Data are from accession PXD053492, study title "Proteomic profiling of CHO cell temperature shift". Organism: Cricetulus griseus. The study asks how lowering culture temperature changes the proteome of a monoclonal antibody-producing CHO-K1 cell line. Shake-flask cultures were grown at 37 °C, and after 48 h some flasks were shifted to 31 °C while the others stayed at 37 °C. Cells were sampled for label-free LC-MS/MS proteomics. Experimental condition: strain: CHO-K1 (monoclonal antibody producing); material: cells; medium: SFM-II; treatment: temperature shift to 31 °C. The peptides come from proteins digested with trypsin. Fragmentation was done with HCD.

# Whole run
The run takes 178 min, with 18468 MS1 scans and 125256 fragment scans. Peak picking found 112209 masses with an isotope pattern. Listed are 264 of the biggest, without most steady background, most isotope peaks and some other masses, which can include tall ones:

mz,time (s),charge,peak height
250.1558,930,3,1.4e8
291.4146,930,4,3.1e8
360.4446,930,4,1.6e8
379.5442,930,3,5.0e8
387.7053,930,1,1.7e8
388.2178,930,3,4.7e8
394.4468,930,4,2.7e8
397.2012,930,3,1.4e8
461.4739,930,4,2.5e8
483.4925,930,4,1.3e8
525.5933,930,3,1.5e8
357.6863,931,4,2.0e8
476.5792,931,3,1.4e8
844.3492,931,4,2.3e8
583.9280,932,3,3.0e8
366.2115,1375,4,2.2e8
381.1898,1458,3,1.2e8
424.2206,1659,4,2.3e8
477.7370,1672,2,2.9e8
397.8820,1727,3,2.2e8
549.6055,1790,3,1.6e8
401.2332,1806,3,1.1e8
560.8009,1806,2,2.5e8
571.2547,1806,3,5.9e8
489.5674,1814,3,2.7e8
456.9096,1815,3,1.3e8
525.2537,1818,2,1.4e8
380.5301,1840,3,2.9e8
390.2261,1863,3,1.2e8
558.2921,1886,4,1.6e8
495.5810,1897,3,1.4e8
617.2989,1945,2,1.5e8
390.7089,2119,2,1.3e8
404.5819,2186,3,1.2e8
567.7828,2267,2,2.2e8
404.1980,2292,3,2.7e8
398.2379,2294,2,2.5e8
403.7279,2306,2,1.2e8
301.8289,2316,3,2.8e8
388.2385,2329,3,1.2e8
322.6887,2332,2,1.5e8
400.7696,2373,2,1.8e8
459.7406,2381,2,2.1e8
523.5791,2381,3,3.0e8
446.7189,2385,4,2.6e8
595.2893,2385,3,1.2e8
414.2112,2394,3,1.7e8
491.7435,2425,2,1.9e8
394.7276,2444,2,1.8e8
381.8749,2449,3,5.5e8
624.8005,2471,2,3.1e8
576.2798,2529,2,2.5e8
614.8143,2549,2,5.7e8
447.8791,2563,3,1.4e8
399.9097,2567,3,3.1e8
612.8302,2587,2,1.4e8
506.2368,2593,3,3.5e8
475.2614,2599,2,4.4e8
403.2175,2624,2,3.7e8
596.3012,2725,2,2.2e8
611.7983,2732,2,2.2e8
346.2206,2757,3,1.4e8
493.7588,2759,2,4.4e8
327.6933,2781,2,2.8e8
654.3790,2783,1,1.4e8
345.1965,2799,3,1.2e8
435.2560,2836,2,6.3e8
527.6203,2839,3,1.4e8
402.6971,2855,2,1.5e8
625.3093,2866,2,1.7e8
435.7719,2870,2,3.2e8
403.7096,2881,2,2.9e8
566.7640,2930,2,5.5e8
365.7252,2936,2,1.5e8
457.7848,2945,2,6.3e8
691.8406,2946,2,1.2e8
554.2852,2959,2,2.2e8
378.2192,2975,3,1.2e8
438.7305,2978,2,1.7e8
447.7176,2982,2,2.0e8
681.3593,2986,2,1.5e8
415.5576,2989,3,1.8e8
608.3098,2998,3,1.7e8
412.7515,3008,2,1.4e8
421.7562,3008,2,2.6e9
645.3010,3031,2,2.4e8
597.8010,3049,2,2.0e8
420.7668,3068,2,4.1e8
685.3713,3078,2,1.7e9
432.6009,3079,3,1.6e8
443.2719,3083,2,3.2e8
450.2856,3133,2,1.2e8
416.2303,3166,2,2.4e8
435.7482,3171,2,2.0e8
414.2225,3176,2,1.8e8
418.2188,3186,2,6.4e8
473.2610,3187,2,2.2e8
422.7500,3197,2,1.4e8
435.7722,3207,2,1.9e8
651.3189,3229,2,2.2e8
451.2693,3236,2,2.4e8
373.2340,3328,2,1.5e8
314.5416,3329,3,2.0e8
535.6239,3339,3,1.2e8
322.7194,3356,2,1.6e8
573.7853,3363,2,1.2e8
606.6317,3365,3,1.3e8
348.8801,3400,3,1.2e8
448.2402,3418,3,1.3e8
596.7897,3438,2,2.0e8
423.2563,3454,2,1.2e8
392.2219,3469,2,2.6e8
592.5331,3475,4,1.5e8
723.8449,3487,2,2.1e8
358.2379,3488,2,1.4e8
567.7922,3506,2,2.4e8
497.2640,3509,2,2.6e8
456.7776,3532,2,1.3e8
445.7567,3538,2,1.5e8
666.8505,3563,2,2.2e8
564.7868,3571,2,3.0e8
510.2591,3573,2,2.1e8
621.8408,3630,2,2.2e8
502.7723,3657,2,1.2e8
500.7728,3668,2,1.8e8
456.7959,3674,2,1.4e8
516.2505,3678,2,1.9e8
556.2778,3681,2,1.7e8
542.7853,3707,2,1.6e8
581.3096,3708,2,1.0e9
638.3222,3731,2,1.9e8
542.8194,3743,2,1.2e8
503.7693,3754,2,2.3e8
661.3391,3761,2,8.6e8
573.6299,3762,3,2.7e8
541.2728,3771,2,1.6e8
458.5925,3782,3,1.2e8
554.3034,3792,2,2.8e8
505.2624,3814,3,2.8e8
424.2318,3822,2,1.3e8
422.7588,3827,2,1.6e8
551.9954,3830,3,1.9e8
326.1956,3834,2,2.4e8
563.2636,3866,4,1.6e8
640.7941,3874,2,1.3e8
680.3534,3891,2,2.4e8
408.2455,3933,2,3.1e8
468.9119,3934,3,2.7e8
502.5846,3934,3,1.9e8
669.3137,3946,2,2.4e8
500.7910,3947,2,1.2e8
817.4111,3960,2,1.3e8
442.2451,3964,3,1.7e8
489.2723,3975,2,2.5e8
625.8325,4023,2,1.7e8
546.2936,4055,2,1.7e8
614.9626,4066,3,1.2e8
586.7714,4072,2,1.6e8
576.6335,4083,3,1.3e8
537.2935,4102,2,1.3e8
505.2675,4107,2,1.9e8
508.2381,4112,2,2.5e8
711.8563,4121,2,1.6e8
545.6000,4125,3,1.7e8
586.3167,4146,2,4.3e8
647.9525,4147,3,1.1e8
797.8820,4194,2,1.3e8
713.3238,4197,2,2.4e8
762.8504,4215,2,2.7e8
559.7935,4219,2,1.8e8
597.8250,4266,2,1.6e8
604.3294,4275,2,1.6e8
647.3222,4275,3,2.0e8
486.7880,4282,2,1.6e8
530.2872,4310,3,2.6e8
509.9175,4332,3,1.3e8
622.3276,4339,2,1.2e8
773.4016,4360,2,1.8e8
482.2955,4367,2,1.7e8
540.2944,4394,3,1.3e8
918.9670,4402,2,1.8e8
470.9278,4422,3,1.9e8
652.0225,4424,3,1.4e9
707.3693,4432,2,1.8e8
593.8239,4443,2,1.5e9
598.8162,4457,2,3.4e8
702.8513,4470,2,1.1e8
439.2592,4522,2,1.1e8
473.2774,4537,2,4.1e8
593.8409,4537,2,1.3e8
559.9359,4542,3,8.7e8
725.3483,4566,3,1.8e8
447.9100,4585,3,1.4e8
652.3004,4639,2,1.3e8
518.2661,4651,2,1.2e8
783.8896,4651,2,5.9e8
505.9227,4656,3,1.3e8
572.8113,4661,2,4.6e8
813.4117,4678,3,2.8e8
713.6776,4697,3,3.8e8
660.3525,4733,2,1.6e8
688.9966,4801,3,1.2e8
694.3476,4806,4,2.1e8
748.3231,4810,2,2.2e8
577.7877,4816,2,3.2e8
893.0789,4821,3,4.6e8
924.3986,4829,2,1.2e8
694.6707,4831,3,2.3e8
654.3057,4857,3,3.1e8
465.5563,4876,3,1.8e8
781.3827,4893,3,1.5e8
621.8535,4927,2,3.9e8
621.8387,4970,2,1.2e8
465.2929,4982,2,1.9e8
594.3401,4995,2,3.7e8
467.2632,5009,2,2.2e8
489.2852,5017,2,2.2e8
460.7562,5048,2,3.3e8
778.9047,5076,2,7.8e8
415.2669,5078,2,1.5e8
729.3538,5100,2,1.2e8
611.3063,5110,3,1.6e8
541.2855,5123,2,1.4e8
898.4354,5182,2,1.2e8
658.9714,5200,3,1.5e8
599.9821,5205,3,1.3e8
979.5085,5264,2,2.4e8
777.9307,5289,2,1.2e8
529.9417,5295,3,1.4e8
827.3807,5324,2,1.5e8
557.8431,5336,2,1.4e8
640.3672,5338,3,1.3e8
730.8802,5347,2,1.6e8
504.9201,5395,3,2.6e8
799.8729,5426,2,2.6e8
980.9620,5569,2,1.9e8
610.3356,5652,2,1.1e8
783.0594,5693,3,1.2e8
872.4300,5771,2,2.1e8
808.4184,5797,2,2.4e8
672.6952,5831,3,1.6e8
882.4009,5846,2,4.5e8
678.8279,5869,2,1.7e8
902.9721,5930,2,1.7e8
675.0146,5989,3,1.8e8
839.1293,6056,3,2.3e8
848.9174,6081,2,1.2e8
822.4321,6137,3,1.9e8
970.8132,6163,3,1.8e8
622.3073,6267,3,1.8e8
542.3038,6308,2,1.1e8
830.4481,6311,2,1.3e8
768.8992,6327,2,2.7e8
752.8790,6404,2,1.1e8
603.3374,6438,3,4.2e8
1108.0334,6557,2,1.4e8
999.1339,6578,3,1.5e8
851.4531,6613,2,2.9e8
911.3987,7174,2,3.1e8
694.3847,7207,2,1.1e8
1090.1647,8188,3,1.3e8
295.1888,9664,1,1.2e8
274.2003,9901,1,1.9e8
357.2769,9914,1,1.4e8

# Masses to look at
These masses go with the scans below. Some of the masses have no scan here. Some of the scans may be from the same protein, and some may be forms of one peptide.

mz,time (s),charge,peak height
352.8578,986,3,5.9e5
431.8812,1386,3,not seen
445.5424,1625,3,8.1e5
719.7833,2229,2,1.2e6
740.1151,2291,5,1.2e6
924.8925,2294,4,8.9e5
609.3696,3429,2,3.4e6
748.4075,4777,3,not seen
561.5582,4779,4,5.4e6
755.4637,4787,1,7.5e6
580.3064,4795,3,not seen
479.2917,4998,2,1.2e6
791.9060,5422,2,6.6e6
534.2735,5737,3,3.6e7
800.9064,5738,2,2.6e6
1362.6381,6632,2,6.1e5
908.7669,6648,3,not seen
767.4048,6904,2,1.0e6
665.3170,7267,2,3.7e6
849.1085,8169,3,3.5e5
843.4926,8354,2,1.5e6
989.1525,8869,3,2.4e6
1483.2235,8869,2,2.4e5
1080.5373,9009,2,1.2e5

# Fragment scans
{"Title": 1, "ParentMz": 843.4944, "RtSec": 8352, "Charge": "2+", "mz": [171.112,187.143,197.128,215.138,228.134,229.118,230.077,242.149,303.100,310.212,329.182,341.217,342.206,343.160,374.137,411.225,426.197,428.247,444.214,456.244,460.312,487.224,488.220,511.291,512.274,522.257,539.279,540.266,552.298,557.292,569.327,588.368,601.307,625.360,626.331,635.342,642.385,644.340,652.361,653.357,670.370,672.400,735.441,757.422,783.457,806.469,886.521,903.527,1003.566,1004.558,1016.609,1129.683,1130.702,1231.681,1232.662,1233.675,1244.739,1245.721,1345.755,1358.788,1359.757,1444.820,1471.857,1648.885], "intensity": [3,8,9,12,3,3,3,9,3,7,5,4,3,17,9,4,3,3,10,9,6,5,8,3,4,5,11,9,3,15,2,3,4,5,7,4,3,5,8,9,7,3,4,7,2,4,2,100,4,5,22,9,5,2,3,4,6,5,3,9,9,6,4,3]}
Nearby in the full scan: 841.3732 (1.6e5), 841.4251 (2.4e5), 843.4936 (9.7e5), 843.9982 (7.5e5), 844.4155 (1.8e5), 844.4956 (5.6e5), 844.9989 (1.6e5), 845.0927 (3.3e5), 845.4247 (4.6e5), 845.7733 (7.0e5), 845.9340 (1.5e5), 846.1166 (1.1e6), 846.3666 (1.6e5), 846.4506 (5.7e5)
Candidates:
#1 ITLNDLIPAFQSLLK (0.99)
From: Protein phosphatase 2, regulatory subunit A, beta (Ppp2r1b, G3H2G5)
Peak labels: 903.527 = y8 | 1016.609 = y9 | 343.160 = int. LND | 557.292 = b5 | 215.138 = b2 | 539.279 = b5-18 | 1358.788 = y12 | 653.357 = b6-17 | 1129.683 = y10 | 456.244 = int. LNDL | 540.266 = b5-17 | 197.128 = b2-18 | 187.143 = a2 | 652.361 = b6-18 | 670.370 = b6 | 310.212 = b3-18 | 1244.739 = y11 | 460.312 = y4 | 644.340 = int. PAFQSL | 329.182 = int. TLN | 735.441 = y6 | 1471.857 = y13 | 806.469 = y7 | 230.077 = int. ND | 229.118 = int. DL | 228.134 = int. LN | 588.368 = y5 | 783.457 = b7

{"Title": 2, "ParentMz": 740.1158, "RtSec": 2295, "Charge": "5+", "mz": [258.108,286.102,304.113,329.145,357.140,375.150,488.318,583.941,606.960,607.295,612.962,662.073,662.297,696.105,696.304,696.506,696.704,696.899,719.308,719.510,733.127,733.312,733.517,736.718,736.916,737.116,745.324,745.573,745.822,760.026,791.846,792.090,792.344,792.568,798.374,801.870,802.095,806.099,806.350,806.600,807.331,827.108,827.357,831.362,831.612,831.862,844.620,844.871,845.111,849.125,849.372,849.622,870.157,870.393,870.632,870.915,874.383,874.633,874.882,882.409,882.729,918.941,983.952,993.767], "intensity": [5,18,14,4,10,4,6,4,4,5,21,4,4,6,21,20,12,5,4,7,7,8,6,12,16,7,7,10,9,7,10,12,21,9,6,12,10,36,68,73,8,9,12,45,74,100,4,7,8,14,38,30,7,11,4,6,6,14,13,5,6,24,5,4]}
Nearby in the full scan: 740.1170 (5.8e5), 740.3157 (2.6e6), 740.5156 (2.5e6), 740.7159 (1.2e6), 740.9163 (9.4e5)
Candidates:
#1 SDTATGGEC[Carbamidomethyl]SSHDNPSQEPHGC[Carbamidomethyl]SNQRPAEDLTVR (0.60)
From: UBX domain-containing protein 4 (Ubxn4, G3GZQ8), if the peptide is right
Peak labels: 918.941 = y16^2 | 612.962 = y16^3 | 286.102 = b3-18 | 736.916 = precursor-17^5 M+1 | 304.113 = b3 | 736.718 = precursor-17^5 | 357.140 = b4-18 | 737.116 = precursor-17^5 M+2 | 760.026 = y20^3 | 488.318 = y4 | 375.150 = b4

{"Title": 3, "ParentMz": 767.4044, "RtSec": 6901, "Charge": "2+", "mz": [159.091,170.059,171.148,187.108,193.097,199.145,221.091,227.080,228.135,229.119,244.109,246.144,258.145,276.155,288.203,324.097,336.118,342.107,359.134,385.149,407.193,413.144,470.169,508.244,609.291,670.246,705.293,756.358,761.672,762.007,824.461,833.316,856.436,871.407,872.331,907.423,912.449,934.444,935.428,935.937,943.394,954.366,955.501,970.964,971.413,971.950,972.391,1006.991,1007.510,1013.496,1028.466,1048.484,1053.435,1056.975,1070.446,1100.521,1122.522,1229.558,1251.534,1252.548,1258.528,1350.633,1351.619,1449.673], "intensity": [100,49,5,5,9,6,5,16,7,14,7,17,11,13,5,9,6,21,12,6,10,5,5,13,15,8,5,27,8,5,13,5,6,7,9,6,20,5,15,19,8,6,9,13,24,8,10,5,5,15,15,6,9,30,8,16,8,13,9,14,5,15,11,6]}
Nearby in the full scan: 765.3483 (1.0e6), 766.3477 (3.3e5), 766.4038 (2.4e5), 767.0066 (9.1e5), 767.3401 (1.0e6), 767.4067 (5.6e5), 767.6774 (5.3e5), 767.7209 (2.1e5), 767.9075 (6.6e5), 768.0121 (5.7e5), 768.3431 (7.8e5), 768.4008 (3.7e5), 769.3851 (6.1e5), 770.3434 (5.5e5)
Candidates:
#1 VVGQLAQQMIGYNL (0.80)
From: Succinate--CoA ligase [GDP-forming] subunit beta, mitochondrial (SUCLG2, A0A061I209), if the peptide is right
Peak labels: 246.144 = y2 | 229.119 = y2-17 | 824.461 = b8 | 955.501 = b9 | 228.135 = y2-18 | 199.145 = b2 | 171.148 = a2

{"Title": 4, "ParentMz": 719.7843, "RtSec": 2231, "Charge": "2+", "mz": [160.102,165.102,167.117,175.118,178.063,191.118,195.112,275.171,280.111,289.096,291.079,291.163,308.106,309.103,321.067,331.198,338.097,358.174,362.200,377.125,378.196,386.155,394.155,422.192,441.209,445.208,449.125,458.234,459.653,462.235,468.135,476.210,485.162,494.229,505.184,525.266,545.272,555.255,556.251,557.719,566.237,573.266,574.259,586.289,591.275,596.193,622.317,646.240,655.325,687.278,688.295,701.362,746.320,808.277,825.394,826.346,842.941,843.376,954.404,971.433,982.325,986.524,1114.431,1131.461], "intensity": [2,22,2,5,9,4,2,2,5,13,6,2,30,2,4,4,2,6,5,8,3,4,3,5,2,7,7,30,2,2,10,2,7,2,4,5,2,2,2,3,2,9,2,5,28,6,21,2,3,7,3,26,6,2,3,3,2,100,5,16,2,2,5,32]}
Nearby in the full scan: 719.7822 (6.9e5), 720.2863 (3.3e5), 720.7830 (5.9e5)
Candidates:
#1 FC[Carbamidomethyl]C[Carbamidomethyl]QPC[Carbamidomethyl]QPGER (0.99)
From: Tumor necrosis factor receptor superfamily member 6 (Fas, A0A9J7FPF7)
Peak labels: 843.376 = y7 | 1131.461 = y9 | 458.234 = y4 | 308.106 = b2 | 971.433 = y8 | 289.096 = int. C[Carbamidomethyl]Q | 468.135 = b3 | 449.125 = int. C[Carbamidomethyl]C[Carbamidomethyl]Q | 746.320 = y6 | 596.193 = b4 | 422.192 = y7^2 | 175.118 = y1 | 586.289 = y5 | 1114.431 = y9-17 | 280.111 = a2 | 954.404 = y8-17 | 321.067 = int. C[Carbamidomethyl]C[Carbamidomethyl] | 826.346 = y7-17 | 557.719 = y9-17^2 | 441.209 = y4-17 | 566.237 = y9^2

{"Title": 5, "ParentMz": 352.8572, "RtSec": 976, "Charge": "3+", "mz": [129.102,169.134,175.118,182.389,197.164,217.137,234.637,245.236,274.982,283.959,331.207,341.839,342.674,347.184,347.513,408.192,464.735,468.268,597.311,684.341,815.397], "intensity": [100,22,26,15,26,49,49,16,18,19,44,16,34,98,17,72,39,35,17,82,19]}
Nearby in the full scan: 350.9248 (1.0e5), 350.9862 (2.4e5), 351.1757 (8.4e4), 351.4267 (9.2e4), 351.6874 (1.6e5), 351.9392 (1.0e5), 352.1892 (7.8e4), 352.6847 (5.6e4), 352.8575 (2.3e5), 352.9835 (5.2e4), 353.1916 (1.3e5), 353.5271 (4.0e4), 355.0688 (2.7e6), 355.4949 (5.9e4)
Candidates:
#1 KLMSEHGVR (0.99)
From: Succinate--CoA ligase [GDP-forming] subunit beta, mitochondrial (SUCLG2, A0A061I209)
Peak labels: 347.184 = precursor-17^3 | 684.341 = y6 | 408.192 = y7^2 | 234.637 = y4^2 | 331.207 = y3 | 464.735 = y8^2 | 468.268 = y4 | 342.674 = y6^2 | 175.118 = y1 | 597.311 = y5

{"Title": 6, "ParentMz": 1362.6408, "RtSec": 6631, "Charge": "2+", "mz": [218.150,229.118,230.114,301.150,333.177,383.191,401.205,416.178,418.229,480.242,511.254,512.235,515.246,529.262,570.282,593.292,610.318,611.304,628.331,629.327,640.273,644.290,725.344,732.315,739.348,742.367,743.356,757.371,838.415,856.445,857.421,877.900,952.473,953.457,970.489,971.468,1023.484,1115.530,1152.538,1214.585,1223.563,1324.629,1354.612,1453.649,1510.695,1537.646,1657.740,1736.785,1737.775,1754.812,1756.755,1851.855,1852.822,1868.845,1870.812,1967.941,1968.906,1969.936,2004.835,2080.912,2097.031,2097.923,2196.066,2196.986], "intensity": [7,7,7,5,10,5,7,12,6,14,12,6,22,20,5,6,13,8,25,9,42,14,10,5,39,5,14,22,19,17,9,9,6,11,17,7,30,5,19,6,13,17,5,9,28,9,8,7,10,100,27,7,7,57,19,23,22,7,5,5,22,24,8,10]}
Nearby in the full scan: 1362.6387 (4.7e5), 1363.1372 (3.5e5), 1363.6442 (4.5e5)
Candidates:
#1 IDATQVEVNPFGETAEGQVVC[Carbamidomethyl]FDAK (0.99)
From: Succinate--CoA ligase [GDP-forming] subunit beta, mitochondrial (SUCLG2, A0A061I209)
Peak labels: 1754.812 = y16 | 1868.845 = y17 | 640.273 = y5 | 739.348 = y6 | 1023.484 = y9 | 1510.695 = y14 | 628.331 = b6 | 1967.941 = y18 | 1968.906 = b19-17 | 757.371 = b7 | 529.262 = b5 | 838.415 = y7 | 1152.538 = y10 | 970.489 = b9 | 1324.629 = y12 | 856.445 = b8 | 480.242 = y4 | 610.318 = b6-18 | 1223.563 = y11 | 511.254 = b5-18 | 416.178 = int. DATQ | 953.457 = b9-17 | 1737.775 = y16-17 | 333.177 = y3 | 1453.649 = y13 | 877.900 = y16^2 | 2196.066 = y20 | 1657.740 = y15 | 611.304 = b6-17 | 218.150 = y2 | 401.205 = b4 | 1851.855 = y17-17 | 229.118 = b2 | 1736.785 = y16-18 | 230.114 = int. TQ | 512.235 = b5-17 | 1214.585 = b11 | 952.473 = b9-18 | 383.191 = b4-18 | 301.150 = int. ATQ

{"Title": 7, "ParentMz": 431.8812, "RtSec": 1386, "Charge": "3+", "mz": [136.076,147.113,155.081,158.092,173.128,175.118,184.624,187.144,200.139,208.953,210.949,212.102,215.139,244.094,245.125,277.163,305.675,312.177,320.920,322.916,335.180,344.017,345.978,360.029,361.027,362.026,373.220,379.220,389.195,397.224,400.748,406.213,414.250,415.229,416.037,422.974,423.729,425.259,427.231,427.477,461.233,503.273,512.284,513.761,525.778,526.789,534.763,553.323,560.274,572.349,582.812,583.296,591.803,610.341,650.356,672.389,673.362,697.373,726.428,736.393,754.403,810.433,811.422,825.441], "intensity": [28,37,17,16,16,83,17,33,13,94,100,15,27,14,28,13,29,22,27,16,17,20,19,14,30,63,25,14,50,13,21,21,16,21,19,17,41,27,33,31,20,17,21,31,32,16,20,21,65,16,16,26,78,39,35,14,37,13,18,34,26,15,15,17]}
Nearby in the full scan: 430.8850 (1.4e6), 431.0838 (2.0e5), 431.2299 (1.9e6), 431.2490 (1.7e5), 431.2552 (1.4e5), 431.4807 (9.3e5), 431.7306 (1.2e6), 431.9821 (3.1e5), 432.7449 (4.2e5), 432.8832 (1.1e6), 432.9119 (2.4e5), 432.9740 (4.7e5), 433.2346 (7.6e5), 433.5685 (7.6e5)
Candidates:
#1 AGPGGEAGSGGALHR (0.99)
From: Zinc finger protein 219 (Znf219, G3HWQ5)
Peak labels: 175.118 = y1 | 389.195 = y13^3 | 610.341 = y6 | 736.393 = y8-18 | 305.675 = y6^2 | 425.259 = y3 | 583.296 = y13^2 | 754.403 = y8 | 312.177 = y2 | 553.323 = y5 | 534.763 = y12^2 | 825.441 = y9 | 158.092 = y1-17 | 212.102 = int. GPG | 244.094 = int. GGE | 697.373 = y7 | 277.163 = y5^2

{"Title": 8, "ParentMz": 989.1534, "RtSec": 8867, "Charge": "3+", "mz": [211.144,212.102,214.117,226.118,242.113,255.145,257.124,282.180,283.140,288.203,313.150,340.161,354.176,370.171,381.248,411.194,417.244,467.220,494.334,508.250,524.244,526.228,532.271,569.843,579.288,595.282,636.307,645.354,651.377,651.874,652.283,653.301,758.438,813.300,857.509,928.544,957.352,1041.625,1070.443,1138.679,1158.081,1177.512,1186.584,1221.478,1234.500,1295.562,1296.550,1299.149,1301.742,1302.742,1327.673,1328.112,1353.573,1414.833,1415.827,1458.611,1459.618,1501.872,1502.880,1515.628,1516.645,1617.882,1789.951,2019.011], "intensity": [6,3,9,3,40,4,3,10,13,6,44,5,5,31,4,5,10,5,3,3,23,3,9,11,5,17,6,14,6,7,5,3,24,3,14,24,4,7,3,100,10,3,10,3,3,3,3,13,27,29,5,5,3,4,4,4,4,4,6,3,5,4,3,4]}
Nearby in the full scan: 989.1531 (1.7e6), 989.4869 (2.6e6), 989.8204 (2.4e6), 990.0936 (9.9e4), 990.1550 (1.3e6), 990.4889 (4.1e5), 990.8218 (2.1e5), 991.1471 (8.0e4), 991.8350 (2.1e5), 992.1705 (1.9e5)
Candidates:
#1 [Acetyl]-AGAAGPGAGPGAAGGDGDDSLYPIAVLIDELR (0.99)
From: Protein phosphatase 2, regulatory subunit A, beta (Ppp2r1b, G3H2G5)
Peak labels: 1138.679 = y10 | 313.150 = b4 | 242.113 = b3 | 370.171 = b5 | 1302.742 = y11 M+1 | 1301.742 = y11 | 758.438 = y6 | 928.544 = y8 | 524.244 = b7 | 595.282 = b8 | 645.354 = y5 | 857.509 = y7 | 283.140 = int. AGPG | 569.843 = y10^2 | 417.244 = y3 | 282.180 = int. PIA | 532.271 = y4 | 214.117 = a3 | 651.874 = y11^2 M+1 | 1041.625 = y9 | 288.203 = y2 | 211.144 = int. PI | 651.377 = y11^2 | 354.176 = int. PGAAG | 467.220 = b6 | 381.248 = int. PIAV | 1415.827 = y12 M+1 | 1414.833 = y12 | 212.102 = int. GPG | 1177.512 = b16 | 226.118 = int. AGP | 257.124 = int. GAAG | 494.334 = int. PIAVL

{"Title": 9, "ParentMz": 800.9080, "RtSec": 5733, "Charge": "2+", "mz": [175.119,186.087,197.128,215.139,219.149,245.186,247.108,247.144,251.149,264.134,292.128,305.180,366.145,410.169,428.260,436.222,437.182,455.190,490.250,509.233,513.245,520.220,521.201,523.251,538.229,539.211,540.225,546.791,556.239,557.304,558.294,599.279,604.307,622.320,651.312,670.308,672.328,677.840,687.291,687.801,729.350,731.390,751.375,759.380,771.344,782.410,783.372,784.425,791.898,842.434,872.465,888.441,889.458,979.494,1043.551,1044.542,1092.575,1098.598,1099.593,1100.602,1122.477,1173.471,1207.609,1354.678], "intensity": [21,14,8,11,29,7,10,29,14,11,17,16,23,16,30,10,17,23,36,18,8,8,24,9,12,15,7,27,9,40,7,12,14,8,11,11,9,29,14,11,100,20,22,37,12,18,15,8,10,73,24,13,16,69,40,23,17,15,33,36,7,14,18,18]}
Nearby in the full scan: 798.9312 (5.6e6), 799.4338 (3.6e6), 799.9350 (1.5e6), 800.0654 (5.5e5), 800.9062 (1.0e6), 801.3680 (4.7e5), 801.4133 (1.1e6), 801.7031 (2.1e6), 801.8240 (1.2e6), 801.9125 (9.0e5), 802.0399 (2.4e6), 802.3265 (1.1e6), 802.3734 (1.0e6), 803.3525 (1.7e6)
Candidates:
#1 VFFDLHIGDEPVGR (0.99)
From: Peptidyl-prolyl cis-trans isomerase (Ppib, G3H533)
Peak labels: 729.350 = y7 | 842.434 = y8 | 979.494 = y9 | 557.304 = y5 | 759.380 = b6 | 490.250 = y9^2 | 428.260 = y4 | 677.840 = y12^2 | 247.144 = b2 | 219.149 = a2 | 546.791 = y10^2 | 872.465 = b7 | 751.375 = y13^2 | 175.119 = y1 | 731.390 = a6 | 509.233 = b4 | 1207.609 = y11 | 1354.678 = y12 | 1092.575 = y10 | 410.169 = int. FFD | 604.307 = y11^2 | 251.149 = int. LH | 791.898 = precursor-18^2 | 672.328 = y6 | 523.251 = int. FFDL | 513.245 = int. FDLH | 197.128 = int. PV | 622.320 = b5

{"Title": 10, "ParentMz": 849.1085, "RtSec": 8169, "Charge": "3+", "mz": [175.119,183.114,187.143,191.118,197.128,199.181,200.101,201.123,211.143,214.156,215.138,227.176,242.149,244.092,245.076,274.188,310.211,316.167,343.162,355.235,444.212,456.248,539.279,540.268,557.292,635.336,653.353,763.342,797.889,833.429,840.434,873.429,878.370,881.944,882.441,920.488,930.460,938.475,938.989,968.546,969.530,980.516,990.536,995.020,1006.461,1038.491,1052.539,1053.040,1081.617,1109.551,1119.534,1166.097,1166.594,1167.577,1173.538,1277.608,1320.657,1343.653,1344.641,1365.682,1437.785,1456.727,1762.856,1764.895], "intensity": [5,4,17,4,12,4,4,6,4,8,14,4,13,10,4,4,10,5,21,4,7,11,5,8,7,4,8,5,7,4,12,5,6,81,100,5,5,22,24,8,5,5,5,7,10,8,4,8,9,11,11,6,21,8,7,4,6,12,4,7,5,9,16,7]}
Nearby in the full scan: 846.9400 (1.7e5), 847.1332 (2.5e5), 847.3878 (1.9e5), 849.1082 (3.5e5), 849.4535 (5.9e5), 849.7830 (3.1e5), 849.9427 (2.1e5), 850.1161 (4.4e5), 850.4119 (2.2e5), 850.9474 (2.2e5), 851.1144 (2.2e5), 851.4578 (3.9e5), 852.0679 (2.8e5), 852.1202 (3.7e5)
Against scan 1, the neutral mass is about 859.33 Da heavier. The peaks in common include scan 1's b2 and b5. Moved by the same mass: scan 1's y8 to 1762.856 (y15 here).
Candidates:
#1 ITLNDLIPAFQSLLKDC[Carbamidomethyl]EAEVR (0.99)
From: Protein phosphatase 2, regulatory subunit A, beta (Ppp2r1b, G3H2G5)
Peak labels: 882.441 = y15^2 M+1 | 881.944 = y15^2 | 938.475 = y16^2 | 343.162 = int. LND | 187.143 = a2 | 1762.856 = y15 | 215.138 = b2 | 197.128 = b2-18 | 1109.551 = y19^2 | 456.248 = y4-18 | 1119.534 = y9 | 310.211 = b3-18 | 1006.461 = y8 | 653.353 = b6-17 | 540.268 = b5-17 | 1053.040 = y18^2 M+1 | 797.889 = y13^2 | 557.292 = b5 | 444.212 = int. TLND | 995.020 = y17^2 | 1166.097 = y20^2 | 878.370 = y7 | 201.123 = int. SL | 316.167 = int. PAF | 539.279 = b5-18 | 873.429 = y15-17^2 | 175.119 = y1 | 763.342 = y6 | 274.188 = y2 | 227.176 = int. LI | 833.429 = y14^2 | 1052.539 = y18^2 | 183.114 = int. SL-18 | 199.181 = int. LI-28 | 211.143 = int. IP

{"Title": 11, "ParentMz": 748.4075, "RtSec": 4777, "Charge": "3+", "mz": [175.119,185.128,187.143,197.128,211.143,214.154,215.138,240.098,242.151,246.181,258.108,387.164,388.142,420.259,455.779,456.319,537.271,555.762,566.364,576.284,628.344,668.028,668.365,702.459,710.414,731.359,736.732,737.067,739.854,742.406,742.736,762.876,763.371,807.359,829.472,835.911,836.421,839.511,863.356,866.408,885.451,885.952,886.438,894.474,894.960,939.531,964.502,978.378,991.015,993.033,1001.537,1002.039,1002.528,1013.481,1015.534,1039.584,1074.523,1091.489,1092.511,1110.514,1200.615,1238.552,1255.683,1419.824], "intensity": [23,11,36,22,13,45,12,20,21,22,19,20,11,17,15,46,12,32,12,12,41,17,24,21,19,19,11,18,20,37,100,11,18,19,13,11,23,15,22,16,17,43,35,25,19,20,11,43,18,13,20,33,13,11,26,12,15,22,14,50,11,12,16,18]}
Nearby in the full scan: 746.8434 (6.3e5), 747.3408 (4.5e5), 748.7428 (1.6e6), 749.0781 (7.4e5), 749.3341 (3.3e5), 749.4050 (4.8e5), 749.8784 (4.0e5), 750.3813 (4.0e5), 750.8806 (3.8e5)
Candidates:
#1 QISQEHTPVALEAHFVPLVK (0.90)
From: Protein phosphatase 2, regulatory subunit A, beta (Ppp2r1b, G3H2G5)
Peak labels: 742.736 = precursor-17^3 | 456.319 = y4 | 214.154 = a2 | 885.952 = b16-17^2 | 742.406 = precursor-18^3 | 1002.039 = y18^2 M+1 | 894.474 = b16^2 | 668.365 = y18^3 M+1 | 836.421 = b15-17^2 | 246.181 = y2 | 197.128 = int. PV | 242.151 = b2 | 702.459 = y6 | 240.098 = int. QE-18 | 1001.537 = y18^2 | 710.414 = y13^2 | 258.108 = int. QE | 807.359 = b7-17 | 991.015 = b18-17^2 | 1419.824 = y13 | 420.259 = y7^2 | 885.451 = b16-18^2 | 668.028 = y18^3 | 839.511 = y7 | 1074.523 = b10-17 | 455.779 = y8^2 | 829.472 = y15^2 | 211.143 = int. PL | 993.033 = y18-17^2 | 537.271 = b10-18^2 | 1039.584 = y9 | 835.911 = b15-18^2 | 185.128 = int. AL | 762.876 = b14-17^2

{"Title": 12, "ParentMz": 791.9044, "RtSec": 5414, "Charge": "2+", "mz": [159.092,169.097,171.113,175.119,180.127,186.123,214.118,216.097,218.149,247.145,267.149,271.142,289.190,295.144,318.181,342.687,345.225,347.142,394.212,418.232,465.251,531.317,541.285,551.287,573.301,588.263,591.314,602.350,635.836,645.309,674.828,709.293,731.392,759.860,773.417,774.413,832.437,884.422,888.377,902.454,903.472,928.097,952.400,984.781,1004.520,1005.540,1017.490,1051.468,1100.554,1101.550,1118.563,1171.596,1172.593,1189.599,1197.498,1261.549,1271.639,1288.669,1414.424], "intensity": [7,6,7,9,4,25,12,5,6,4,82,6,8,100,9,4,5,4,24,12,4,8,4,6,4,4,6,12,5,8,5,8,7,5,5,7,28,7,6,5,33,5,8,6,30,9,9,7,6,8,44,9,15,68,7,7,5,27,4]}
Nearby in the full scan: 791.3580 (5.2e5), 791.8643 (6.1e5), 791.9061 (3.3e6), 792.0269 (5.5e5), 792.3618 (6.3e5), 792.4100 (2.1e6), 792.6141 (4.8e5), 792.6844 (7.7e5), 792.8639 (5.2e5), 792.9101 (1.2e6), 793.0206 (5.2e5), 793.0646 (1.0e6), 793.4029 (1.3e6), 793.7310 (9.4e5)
Candidates:
#1 FFVANTATEALEAAK (0.99)
From: Succinate--CoA ligase [GDP-forming] subunit beta, mitochondrial (SUCLG2, A0A061I209)
Peak labels: 295.144 = b2 | 267.149 = a2 | 1189.599 = y12 | 1118.563 = y11 | 903.472 = y9 | 1004.520 = y10 | 832.437 = y8 | 1288.669 = y13 | 394.212 = b3 | 1172.593 = y12-17 | 418.232 = y4 | 602.350 = y6 | 318.181 = int. FVA | 1171.596 = y12-18 | 531.317 = y5 | 1101.550 = y11-17 | 289.190 = y3 | 171.113 = int. VA | 731.392 = y7 | 1100.554 = y11-18 | 218.149 = y2 | 216.097 = int. NT | 635.836 = y13-18^2 | 1271.639 = y13-17 | 247.145 = int. FV | 465.251 = b4

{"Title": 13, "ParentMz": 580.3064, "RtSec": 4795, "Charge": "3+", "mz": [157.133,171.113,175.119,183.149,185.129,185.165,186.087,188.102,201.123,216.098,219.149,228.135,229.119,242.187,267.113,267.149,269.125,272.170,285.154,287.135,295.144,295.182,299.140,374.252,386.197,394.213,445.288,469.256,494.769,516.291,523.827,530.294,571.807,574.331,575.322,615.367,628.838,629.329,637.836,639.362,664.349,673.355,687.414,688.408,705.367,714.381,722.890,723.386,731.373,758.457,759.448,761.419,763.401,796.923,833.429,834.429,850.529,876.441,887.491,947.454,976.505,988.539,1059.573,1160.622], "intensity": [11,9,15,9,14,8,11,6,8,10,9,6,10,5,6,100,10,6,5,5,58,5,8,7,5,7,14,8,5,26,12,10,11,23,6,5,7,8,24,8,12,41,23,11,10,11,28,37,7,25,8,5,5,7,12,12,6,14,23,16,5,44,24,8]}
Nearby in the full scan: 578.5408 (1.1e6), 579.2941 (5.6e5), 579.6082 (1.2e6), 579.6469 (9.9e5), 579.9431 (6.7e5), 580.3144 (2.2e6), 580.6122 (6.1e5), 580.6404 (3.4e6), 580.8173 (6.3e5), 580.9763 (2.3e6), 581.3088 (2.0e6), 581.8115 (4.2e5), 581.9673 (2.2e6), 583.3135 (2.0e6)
Compared with scan 12, the neutral mass is about 156.10 Da heavier. Recurring here: scan 12's b2 and b3. Shifted by that mass: scan 12's y2 to 374.252 (y3 here), y3 to 445.288 (y4 here), y4 to 574.331 (y5 here), y5 to 687.414 (y6 here), y6 to 758.457 (y7 here).
Candidates:
#1 FFVANTATEALEAAKR (0.99)
From: Succinate--CoA ligase [GDP-forming] subunit beta, mitochondrial (SUCLG2, A0A061I209)
Peak labels: 267.149 = a2 | 295.144 = b2 | 988.539 = y9 | 673.355 = y13^2 | 723.386 = y14^2 M+1 | 722.890 = y14^2 | 758.457 = y7 | 637.836 = y12^2 | 1059.573 = y10 | 574.331 = y5 | 687.414 = y6 | 887.491 = y8 | 175.119 = y1 | 185.129 = int. AL | 445.288 = y4 | 664.349 = y13-18^2 | 157.133 = int. AL-28 | 571.807 = y11-18^2 | 186.087 = int. AN | 714.381 = y14-17^2 | 216.098 = int. NT | 530.294 = y10^2 | 269.125 = int. ANT-18 | 171.113 = int. VA | 1160.622 = y11 | 629.329 = y12-17^2 | 628.838 = y12-18^2 | 374.252 = y3 | 394.213 = b3 | 188.102 = int. NT-28 | 287.135 = int. ANT | 494.769 = y9^2 | 285.154 = int. VAN

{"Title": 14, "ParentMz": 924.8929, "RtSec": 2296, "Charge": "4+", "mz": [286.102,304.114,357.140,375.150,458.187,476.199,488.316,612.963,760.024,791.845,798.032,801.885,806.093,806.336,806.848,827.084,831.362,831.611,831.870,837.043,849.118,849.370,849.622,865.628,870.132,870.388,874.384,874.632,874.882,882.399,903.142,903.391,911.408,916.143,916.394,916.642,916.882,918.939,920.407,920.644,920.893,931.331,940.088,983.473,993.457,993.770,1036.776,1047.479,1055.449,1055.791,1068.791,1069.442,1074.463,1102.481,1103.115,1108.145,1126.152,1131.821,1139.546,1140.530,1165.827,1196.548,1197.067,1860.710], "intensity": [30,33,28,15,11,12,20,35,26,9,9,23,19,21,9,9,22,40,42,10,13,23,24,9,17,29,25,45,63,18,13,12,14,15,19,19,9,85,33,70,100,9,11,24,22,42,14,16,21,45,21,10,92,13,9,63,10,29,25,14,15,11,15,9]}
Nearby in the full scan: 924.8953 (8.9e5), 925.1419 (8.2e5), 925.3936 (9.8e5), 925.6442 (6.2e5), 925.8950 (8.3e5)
Candidates:
#1 SDTATGGEC[Carbamidomethyl]SSHDNPSQEPHGC[Carbamidomethyl]SNQRPAEDLTVR (0.90)
From: UBX domain-containing protein 4 (Ubxn4, G3GZQ8)
Peak labels: 920.893 = precursor-17^4 M+1 | 1074.463 = y29^3 | 918.939 = y16^2 | 920.644 = precursor-17^4 | 1108.145 = y30^3 | 874.882 = y32^4 M+2 | 1055.791 = y28^3 M+1 | 874.632 = y32^4 M+1 | 612.963 = y16^3 | 304.114 = b3 | 286.102 = b3-18 | 1131.821 = y31^3 | 357.140 = b4-18 | 760.024 = y20^3 | 1139.546 = y20^2 | 874.384 = y32^4 | 849.622 = y31^4 M+2 | 983.473 = y17^2 | 849.370 = y31^4 M+1 | 801.885 = y14^2 | 1055.449 = y28^3 | 488.316 = y4 | 1047.479 = y18^2 | 375.150 = b4 | 903.142 = y33^4 | 849.118 = y31^4 | 476.199 = b5 | 903.391 = y33^4 M+1 | 458.187 = b5-18 | 1196.548 = y21^2 | 940.088 = y25^3 | 798.032 = y21^3 | 1860.710 = b18

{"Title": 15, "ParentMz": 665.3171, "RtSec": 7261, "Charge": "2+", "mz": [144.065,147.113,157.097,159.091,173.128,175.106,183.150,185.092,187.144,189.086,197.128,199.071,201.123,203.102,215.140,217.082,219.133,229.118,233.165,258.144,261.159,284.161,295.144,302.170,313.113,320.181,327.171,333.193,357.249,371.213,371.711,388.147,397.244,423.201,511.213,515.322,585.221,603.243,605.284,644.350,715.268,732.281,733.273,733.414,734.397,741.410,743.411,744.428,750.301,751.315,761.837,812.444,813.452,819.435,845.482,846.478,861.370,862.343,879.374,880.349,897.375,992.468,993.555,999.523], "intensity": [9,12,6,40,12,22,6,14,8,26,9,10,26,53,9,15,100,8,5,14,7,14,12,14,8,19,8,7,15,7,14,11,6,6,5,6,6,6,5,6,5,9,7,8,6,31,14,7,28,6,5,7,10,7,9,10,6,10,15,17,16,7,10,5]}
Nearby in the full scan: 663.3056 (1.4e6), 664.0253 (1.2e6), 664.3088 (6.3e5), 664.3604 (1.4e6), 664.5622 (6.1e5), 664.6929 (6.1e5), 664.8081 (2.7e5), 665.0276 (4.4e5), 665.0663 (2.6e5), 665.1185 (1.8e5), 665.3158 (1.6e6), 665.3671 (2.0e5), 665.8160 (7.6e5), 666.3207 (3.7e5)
Candidates:
#1 DTNGSQFFITTV (0.99)
From: Peptidyl-prolyl cis-trans isomerase (Ppib, G3H533)
Peak labels: 219.133 = y2 | 203.102 = int. TT | 750.301 = b7 | 189.086 = a2 | 201.123 = y2-18 | 320.181 = y3 | 880.349 = b8-17 | 897.375 = b8 | 217.082 = b2 | 879.374 = b8-18 | 302.170 = y3-18 | 185.092 = int. TT-18 | 295.144 = int. FF | 388.147 = b4 | 199.071 = b2-18 | 215.140 = int. IT | 732.281 = b7-18 | 197.128 = int. IT-18 | 313.113 = b3-18 | 187.144 = int. IT-28 | 733.273 = b7-17 | 261.159 = int. FI | 585.221 = b6-18 | 603.243 = b6 | 423.201 = int. QFF | 233.165 = int. FI-28 | 999.523 = y9

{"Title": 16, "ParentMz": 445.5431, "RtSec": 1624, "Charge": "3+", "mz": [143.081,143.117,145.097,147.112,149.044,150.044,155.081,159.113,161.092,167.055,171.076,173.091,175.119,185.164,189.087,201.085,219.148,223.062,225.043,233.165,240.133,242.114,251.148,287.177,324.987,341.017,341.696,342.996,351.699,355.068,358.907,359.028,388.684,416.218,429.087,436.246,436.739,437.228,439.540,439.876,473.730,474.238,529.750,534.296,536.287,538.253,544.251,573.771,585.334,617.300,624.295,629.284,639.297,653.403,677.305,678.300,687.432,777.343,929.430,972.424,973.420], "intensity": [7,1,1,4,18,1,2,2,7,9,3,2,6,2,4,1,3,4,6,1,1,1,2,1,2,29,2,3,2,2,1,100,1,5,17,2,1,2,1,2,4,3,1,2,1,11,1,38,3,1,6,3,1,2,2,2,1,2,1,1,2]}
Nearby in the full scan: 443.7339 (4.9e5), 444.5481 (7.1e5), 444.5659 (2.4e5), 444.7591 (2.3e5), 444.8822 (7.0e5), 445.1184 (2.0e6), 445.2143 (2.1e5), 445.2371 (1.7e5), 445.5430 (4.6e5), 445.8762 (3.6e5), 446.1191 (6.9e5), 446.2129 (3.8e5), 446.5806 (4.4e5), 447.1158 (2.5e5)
Candidates:
#1 STAEDEERLER (0.99)
From: carnosine N-methyltransferase (I79_024686, G3ILC2)
Peak labels: 573.771 = y9^2 | 538.253 = y8^2 | 161.092 = a2 | 175.119 = y1 | 624.295 = y10^2 | 416.218 = y6^2 | 473.730 = y7^2 | 189.087 = b2 | 171.076 = b2-18 | 351.699 = y5^2 | 439.876 = precursor-17^3 | 929.430 = y7-17 | 529.750 = y8-17^2 | 439.540 = precursor-18^3 | 242.114 = b3-18 | 287.177 = y4^2

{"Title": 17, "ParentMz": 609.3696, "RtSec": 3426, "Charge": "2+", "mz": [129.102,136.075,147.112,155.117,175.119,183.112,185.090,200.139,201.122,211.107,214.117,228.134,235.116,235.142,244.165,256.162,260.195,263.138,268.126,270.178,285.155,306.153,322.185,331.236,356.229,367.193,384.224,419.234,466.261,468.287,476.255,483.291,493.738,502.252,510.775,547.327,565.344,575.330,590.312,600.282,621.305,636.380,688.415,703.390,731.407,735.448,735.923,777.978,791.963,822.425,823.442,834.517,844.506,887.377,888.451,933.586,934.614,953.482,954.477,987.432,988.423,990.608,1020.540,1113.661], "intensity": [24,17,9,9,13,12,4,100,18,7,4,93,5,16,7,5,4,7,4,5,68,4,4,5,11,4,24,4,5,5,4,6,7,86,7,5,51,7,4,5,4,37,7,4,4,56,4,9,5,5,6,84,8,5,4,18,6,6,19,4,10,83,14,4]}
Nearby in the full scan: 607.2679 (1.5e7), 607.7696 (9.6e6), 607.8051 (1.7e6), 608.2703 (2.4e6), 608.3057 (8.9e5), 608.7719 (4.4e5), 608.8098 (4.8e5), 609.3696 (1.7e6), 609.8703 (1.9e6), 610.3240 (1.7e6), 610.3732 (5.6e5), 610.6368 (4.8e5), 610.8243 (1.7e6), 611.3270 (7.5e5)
Candidates:
#1 NLGVVVAPHALK (0.99)
From: Large ribosomal subunit protein bL9m (Mrpl9, A0A8C2MID4)
Peak labels: 200.139 = a2 | 228.134 = b2 | 834.517 = y8 | 990.608 = y10 | 285.155 = b3 | 735.448 = y7 | 565.344 = y5 | 636.380 = y6 | 384.224 = b4 | 129.102 = y1-18 | 933.586 = y9 | 356.229 = a4 | 147.112 = y1 | 211.107 = b2-17 | 483.291 = b5 | 331.236 = y3 | 270.178 = int. LGV | 235.116 = int. PH | 466.261 = b5-17 | 468.287 = y4 | 256.162 = int. GVV | 367.193 = b4-17 | 260.195 = y2 | 322.185 = int. HAL | 268.126 = b3-17 | 306.153 = int. APH

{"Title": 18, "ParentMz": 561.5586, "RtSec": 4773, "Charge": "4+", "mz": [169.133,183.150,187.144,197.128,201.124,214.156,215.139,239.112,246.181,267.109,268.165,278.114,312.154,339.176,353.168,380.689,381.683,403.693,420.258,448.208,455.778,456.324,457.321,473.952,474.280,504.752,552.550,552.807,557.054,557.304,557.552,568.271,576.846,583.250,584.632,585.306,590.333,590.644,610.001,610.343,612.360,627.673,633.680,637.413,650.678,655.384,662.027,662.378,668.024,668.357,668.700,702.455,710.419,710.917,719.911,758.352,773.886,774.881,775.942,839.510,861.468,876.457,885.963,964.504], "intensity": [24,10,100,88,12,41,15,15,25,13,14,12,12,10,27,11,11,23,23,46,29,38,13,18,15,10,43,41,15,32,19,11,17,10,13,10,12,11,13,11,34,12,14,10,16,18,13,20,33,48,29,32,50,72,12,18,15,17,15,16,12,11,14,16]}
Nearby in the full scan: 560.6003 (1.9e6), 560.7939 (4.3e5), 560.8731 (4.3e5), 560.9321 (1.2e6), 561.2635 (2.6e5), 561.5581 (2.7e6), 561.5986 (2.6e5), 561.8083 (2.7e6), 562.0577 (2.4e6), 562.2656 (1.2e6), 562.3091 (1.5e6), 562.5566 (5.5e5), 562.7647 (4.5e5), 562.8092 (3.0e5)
The same neutral mass as scan 11, at another charge and at about the same time. Recurring here: that scan's y2, y4, y6, y7, y7^2, y8^2, y13^2 and y18^3.
Candidates:
#1 QISQEHTPVALEAHFVPLVK (0.90)
From: Protein phosphatase 2, regulatory subunit A, beta (Ppp2r1b, G3H2G5)
Peak labels: 710.917 = y13^2 M+1 | 710.419 = y13^2 | 668.357 = y18^3 M+1 | 214.156 = a2 | 456.324 = y4 | 612.360 = y11^2 | 668.024 = y18^3 | 557.304 = precursor-17^4 | 702.455 = y6 | 455.778 = y8^2 | 353.168 = b6-18^2 | 246.181 = y2 | 403.693 = b7-18^2 | 420.258 = y7^2 | 557.552 = precursor-17^4 M+1 | 473.952 = y13^3 | 576.846 = y10^2 | 839.510 = y7 | 557.054 = precursor-18^4 | 268.165 = int. PVA | 312.154 = b3-17 | 568.271 = b5-18

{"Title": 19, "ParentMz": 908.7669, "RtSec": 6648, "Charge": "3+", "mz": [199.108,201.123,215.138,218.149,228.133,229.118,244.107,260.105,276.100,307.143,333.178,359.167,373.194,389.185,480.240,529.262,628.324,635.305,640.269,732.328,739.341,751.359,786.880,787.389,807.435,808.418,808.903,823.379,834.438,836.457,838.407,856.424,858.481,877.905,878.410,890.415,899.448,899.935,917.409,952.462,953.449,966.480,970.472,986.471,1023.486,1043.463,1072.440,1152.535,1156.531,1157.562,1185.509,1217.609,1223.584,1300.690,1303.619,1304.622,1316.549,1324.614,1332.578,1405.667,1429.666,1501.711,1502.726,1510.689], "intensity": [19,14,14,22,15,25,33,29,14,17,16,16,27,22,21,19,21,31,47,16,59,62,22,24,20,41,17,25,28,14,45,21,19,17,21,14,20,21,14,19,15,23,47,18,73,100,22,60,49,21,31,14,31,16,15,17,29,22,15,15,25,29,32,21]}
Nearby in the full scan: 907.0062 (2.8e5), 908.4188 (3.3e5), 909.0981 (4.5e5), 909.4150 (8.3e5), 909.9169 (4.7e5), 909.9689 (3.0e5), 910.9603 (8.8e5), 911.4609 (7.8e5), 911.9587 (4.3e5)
The same neutral mass as scan 6, in a different charge state and at about the same time. Recurring here: that scan's y6, y7, y9, y10, y11, y12, y14 and y16^2.
Candidates:
#1 IDATQVEVNPFGETAEGQVVC[Carbamidomethyl]FDAK (0.99)
From: Succinate--CoA ligase [GDP-forming] subunit beta, mitochondrial (SUCLG2, A0A061I209)
Peak labels: 1023.486 = y9 | 1152.535 = y10 | 739.341 = y6 | 640.269 = y5 | 970.472 = b9 | 838.407 = y7 | 1502.726 = b14 M+1 | 1223.584 = y11 | 1501.711 = b14 | 229.118 = b2 | 966.480 = y8 | 218.149 = y2 | 1324.614 = y12 | 878.410 = y16^2 M+1 | 1510.689 = y14 | 628.324 = b6 | 480.240 = y4 | 529.262 = b5 | 952.462 = b9-18 | 877.905 = y16^2 | 333.178 = y3 | 359.167 = int. NPF | 953.449 = b9-17 | 201.123 = a2

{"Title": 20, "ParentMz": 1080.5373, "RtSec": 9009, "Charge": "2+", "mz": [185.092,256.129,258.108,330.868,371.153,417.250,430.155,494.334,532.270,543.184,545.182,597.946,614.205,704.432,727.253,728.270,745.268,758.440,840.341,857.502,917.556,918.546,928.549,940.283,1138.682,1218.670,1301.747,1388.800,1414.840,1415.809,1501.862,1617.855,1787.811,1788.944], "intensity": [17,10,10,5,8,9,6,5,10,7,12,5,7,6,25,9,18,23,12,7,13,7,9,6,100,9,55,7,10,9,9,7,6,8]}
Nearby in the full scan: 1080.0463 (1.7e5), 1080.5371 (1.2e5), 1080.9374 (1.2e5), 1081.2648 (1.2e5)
Against scan 8, the neutral mass is about 805.38 Da lighter. Shared peaks include that scan's y3, y4, y6, y7, y8, y10, y11 and y12.
Candidates:
#1 AAGGDGDDSLYPIAVLIDELR (0.99)
From: Protein phosphatase 2, regulatory subunit A, beta (Ppp2r1b, G3H2G5)
Peak labels: 1138.682 = y10 | 1301.747 = y11 | 758.440 = y6 | 1414.840 = y12 | 532.270 = y4 | 417.250 = y3 | 1501.862 = y13 | 928.549 = y8 | 1788.944 = y16 | 857.502 = y7 | 494.334 = int. PIAVL

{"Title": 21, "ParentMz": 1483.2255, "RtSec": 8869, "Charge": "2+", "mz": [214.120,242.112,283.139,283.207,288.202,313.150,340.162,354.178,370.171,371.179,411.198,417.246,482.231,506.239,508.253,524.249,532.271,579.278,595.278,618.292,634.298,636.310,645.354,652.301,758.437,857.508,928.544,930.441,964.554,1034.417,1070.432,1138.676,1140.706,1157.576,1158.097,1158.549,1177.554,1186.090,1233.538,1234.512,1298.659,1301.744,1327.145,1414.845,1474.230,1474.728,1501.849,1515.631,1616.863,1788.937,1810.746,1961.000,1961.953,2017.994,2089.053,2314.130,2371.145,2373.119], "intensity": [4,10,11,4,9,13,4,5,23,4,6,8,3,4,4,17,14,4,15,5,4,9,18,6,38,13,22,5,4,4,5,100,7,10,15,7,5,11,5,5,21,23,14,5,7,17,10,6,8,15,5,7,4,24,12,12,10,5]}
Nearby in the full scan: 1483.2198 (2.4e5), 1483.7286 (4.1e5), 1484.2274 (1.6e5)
Same neutral mass as scan 8, in a different charge state and at about the same time. The peaks in common include scan 8's y4, y5, y6, y7, y8, y10, y11 and y12.
Candidates:
#1 [Acetyl]-AGAAGPGAGPGAAGGDGDDSLYPIAVLIDELR (0.99)
From: Protein phosphatase 2, regulatory subunit A, beta (Ppp2r1b, G3H2G5)
Peak labels: 1138.676 = y10 | 758.437 = y6 | 2017.994 = y19 | 370.171 = b5 | 1301.744 = y11 | 928.544 = y8 | 1298.659 = y27^2 | 645.354 = y5 | 524.249 = b7 | 1474.728 = precursor-17^2 | 595.278 = b8 | 1788.937 = y16 | 1327.145 = y28^2 | 532.271 = y4 | 313.150 = b4 | 857.508 = y7 | 2314.130 = y23 | 2089.053 = y20 | 1186.090 = y24^2 | 283.139 = int. AGPG | 1157.576 = y23^2 | 2371.145 = y24 | 1501.849 = y13 | 242.112 = b3 | 288.202 = y2 | 417.246 = y3 | 1616.863 = y14 | 1474.230 = precursor-18^2 | 1961.000 = y18 | 652.301 = b9 | 411.198 = int. PGAAGG | 930.441 = b13-18 | 1414.845 = y12 | 354.178 = int. PGAAG | 634.298 = b9-18 | 214.120 = a3 | 506.239 = b7-18

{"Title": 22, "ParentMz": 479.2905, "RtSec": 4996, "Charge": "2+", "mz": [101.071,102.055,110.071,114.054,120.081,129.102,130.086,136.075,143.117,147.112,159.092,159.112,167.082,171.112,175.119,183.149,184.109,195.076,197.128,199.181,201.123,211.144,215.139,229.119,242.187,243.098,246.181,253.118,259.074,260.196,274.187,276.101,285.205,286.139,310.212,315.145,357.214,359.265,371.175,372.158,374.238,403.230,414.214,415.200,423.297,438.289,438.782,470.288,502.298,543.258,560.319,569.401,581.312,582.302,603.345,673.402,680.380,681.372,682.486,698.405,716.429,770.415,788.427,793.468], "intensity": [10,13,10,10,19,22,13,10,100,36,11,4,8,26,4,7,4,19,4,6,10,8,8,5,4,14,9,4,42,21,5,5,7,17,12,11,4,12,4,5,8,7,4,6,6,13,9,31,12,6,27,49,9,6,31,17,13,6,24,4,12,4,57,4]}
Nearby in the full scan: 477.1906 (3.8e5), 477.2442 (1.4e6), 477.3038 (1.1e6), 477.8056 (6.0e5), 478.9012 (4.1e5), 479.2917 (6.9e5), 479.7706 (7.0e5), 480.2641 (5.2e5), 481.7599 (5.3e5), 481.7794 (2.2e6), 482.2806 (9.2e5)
Candidates:
#1 QM[Oxidation]LPIVLK (0.99)
From: Protein phosphatase 2, regulatory subunit A, beta (Ppp2r1b, G3H2G5)
Peak labels: 569.401 = y5 | 259.074 = b2-17 | 147.112 = y1 | 470.288 = precursor-18^2 | 682.486 = y6 | 129.102 = y1-18 | 260.196 = y2 | 680.380 = b6-18 | 130.086 = y1-17 | 359.265 = y3 | 310.212 = int. PIV | 101.071 = a1 | 581.312 = b5-18 | 285.205 = y5^2 | 423.297 = int. LPIV | 276.101 = b2 | 372.158 = b3-17 | 371.175 = b3-18 | 793.468 = b7-18 | 242.187 = y2-18

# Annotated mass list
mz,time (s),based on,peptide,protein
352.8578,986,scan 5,KLMSEHGVR,SUCLG2
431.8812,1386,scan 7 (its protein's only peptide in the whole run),AGPGGEAGSGGALHR,Znf219 (rests on one peptide)
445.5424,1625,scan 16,STAEDEERLER,carnosine N-methyltransferase (G3ILC2)
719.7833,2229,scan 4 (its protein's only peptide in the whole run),FC[Carbamidomethyl]C[Carbamidomethyl]QPC[Carbamidomethyl]QPGER,Fas (rests on one peptide)
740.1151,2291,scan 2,SDTATGGEC[Carbamidomethyl]SSHDNPSQEPHGC[Carbamidomethyl]SNQRPAEDLTVR (uncertain),"Ubxn4, if the peptide is right"
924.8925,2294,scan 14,SDTATGGEC[Carbamidomethyl]SSHDNPSQEPHGC[Carbamidomethyl]SNQRPAEDLTVR,Ubxn4
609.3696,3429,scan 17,NLGVVVAPHALK,Mrpl9
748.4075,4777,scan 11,QISQEHTPVALEAHFVPLVK,Ppp2r1b
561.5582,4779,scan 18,QISQEHTPVALEAHFVPLVK,Ppp2r1b
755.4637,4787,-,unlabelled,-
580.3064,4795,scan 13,FFVANTATEALEAAKR,SUCLG2
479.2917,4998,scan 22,QM[Oxidation]LPIVLK,Ppp2r1b
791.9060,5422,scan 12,FFVANTATEALEAAK,SUCLG2
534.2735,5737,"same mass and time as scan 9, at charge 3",VFFDLHIGDEPVGR,Ppib
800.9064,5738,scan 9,VFFDLHIGDEPVGR,Ppib
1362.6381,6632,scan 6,IDATQVEVNPFGETAEGQVVC[Carbamidomethyl]FDAK,SUCLG2
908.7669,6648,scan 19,IDATQVEVNPFGETAEGQVVC[Carbamidomethyl]FDAK,SUCLG2
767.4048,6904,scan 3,VVGQLAQQMIGYNL (uncertain),"SUCLG2, if the peptide is right"
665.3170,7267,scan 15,DTNGSQFFITTV,Ppib
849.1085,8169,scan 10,ITLNDLIPAFQSLLKDC[Carbamidomethyl]EAEVR,Ppp2r1b
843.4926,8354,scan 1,ITLNDLIPAFQSLLK,Ppp2r1b
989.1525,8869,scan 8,[Acetyl]-AGAAGPGAGPGAAGGDGDDSLYPIAVLIDELR,Ppp2r1b
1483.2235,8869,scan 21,[Acetyl]-AGAAGPGAGPGAAGGDGDDSLYPIAVLIDELR,Ppp2r1b
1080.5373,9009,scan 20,AAGGDGDDSLYPIAVLIDELR,Ppp2r1b

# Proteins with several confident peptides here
- Scans 1, 8, 10, 11, 18, 20, 21 and 22: 6 peptides of Protein phosphatase 2, regulatory subunit A, beta (Ppp2r1b, G3H2G5). These scans cover residues 2-33, 126-145, 290-311 and 532-539 of its 601 residues.
- Scans 5, 6, 12, 13 and 19: 4 peptides of Succinate--CoA ligase [GDP-forming] subunit beta, mitochondrial (SUCLG2, A0A061I209). These scans cover residues 94-102, 106-121 and 282-306 of its 479 residues. Scan 3 may belong here too.
- Scans 9 and 15: 2 peptides of Peptidyl-prolyl cis-trans isomerase (Ppib, G3H533). These scans cover residues 46-59 and 146-157 of its 216 residues.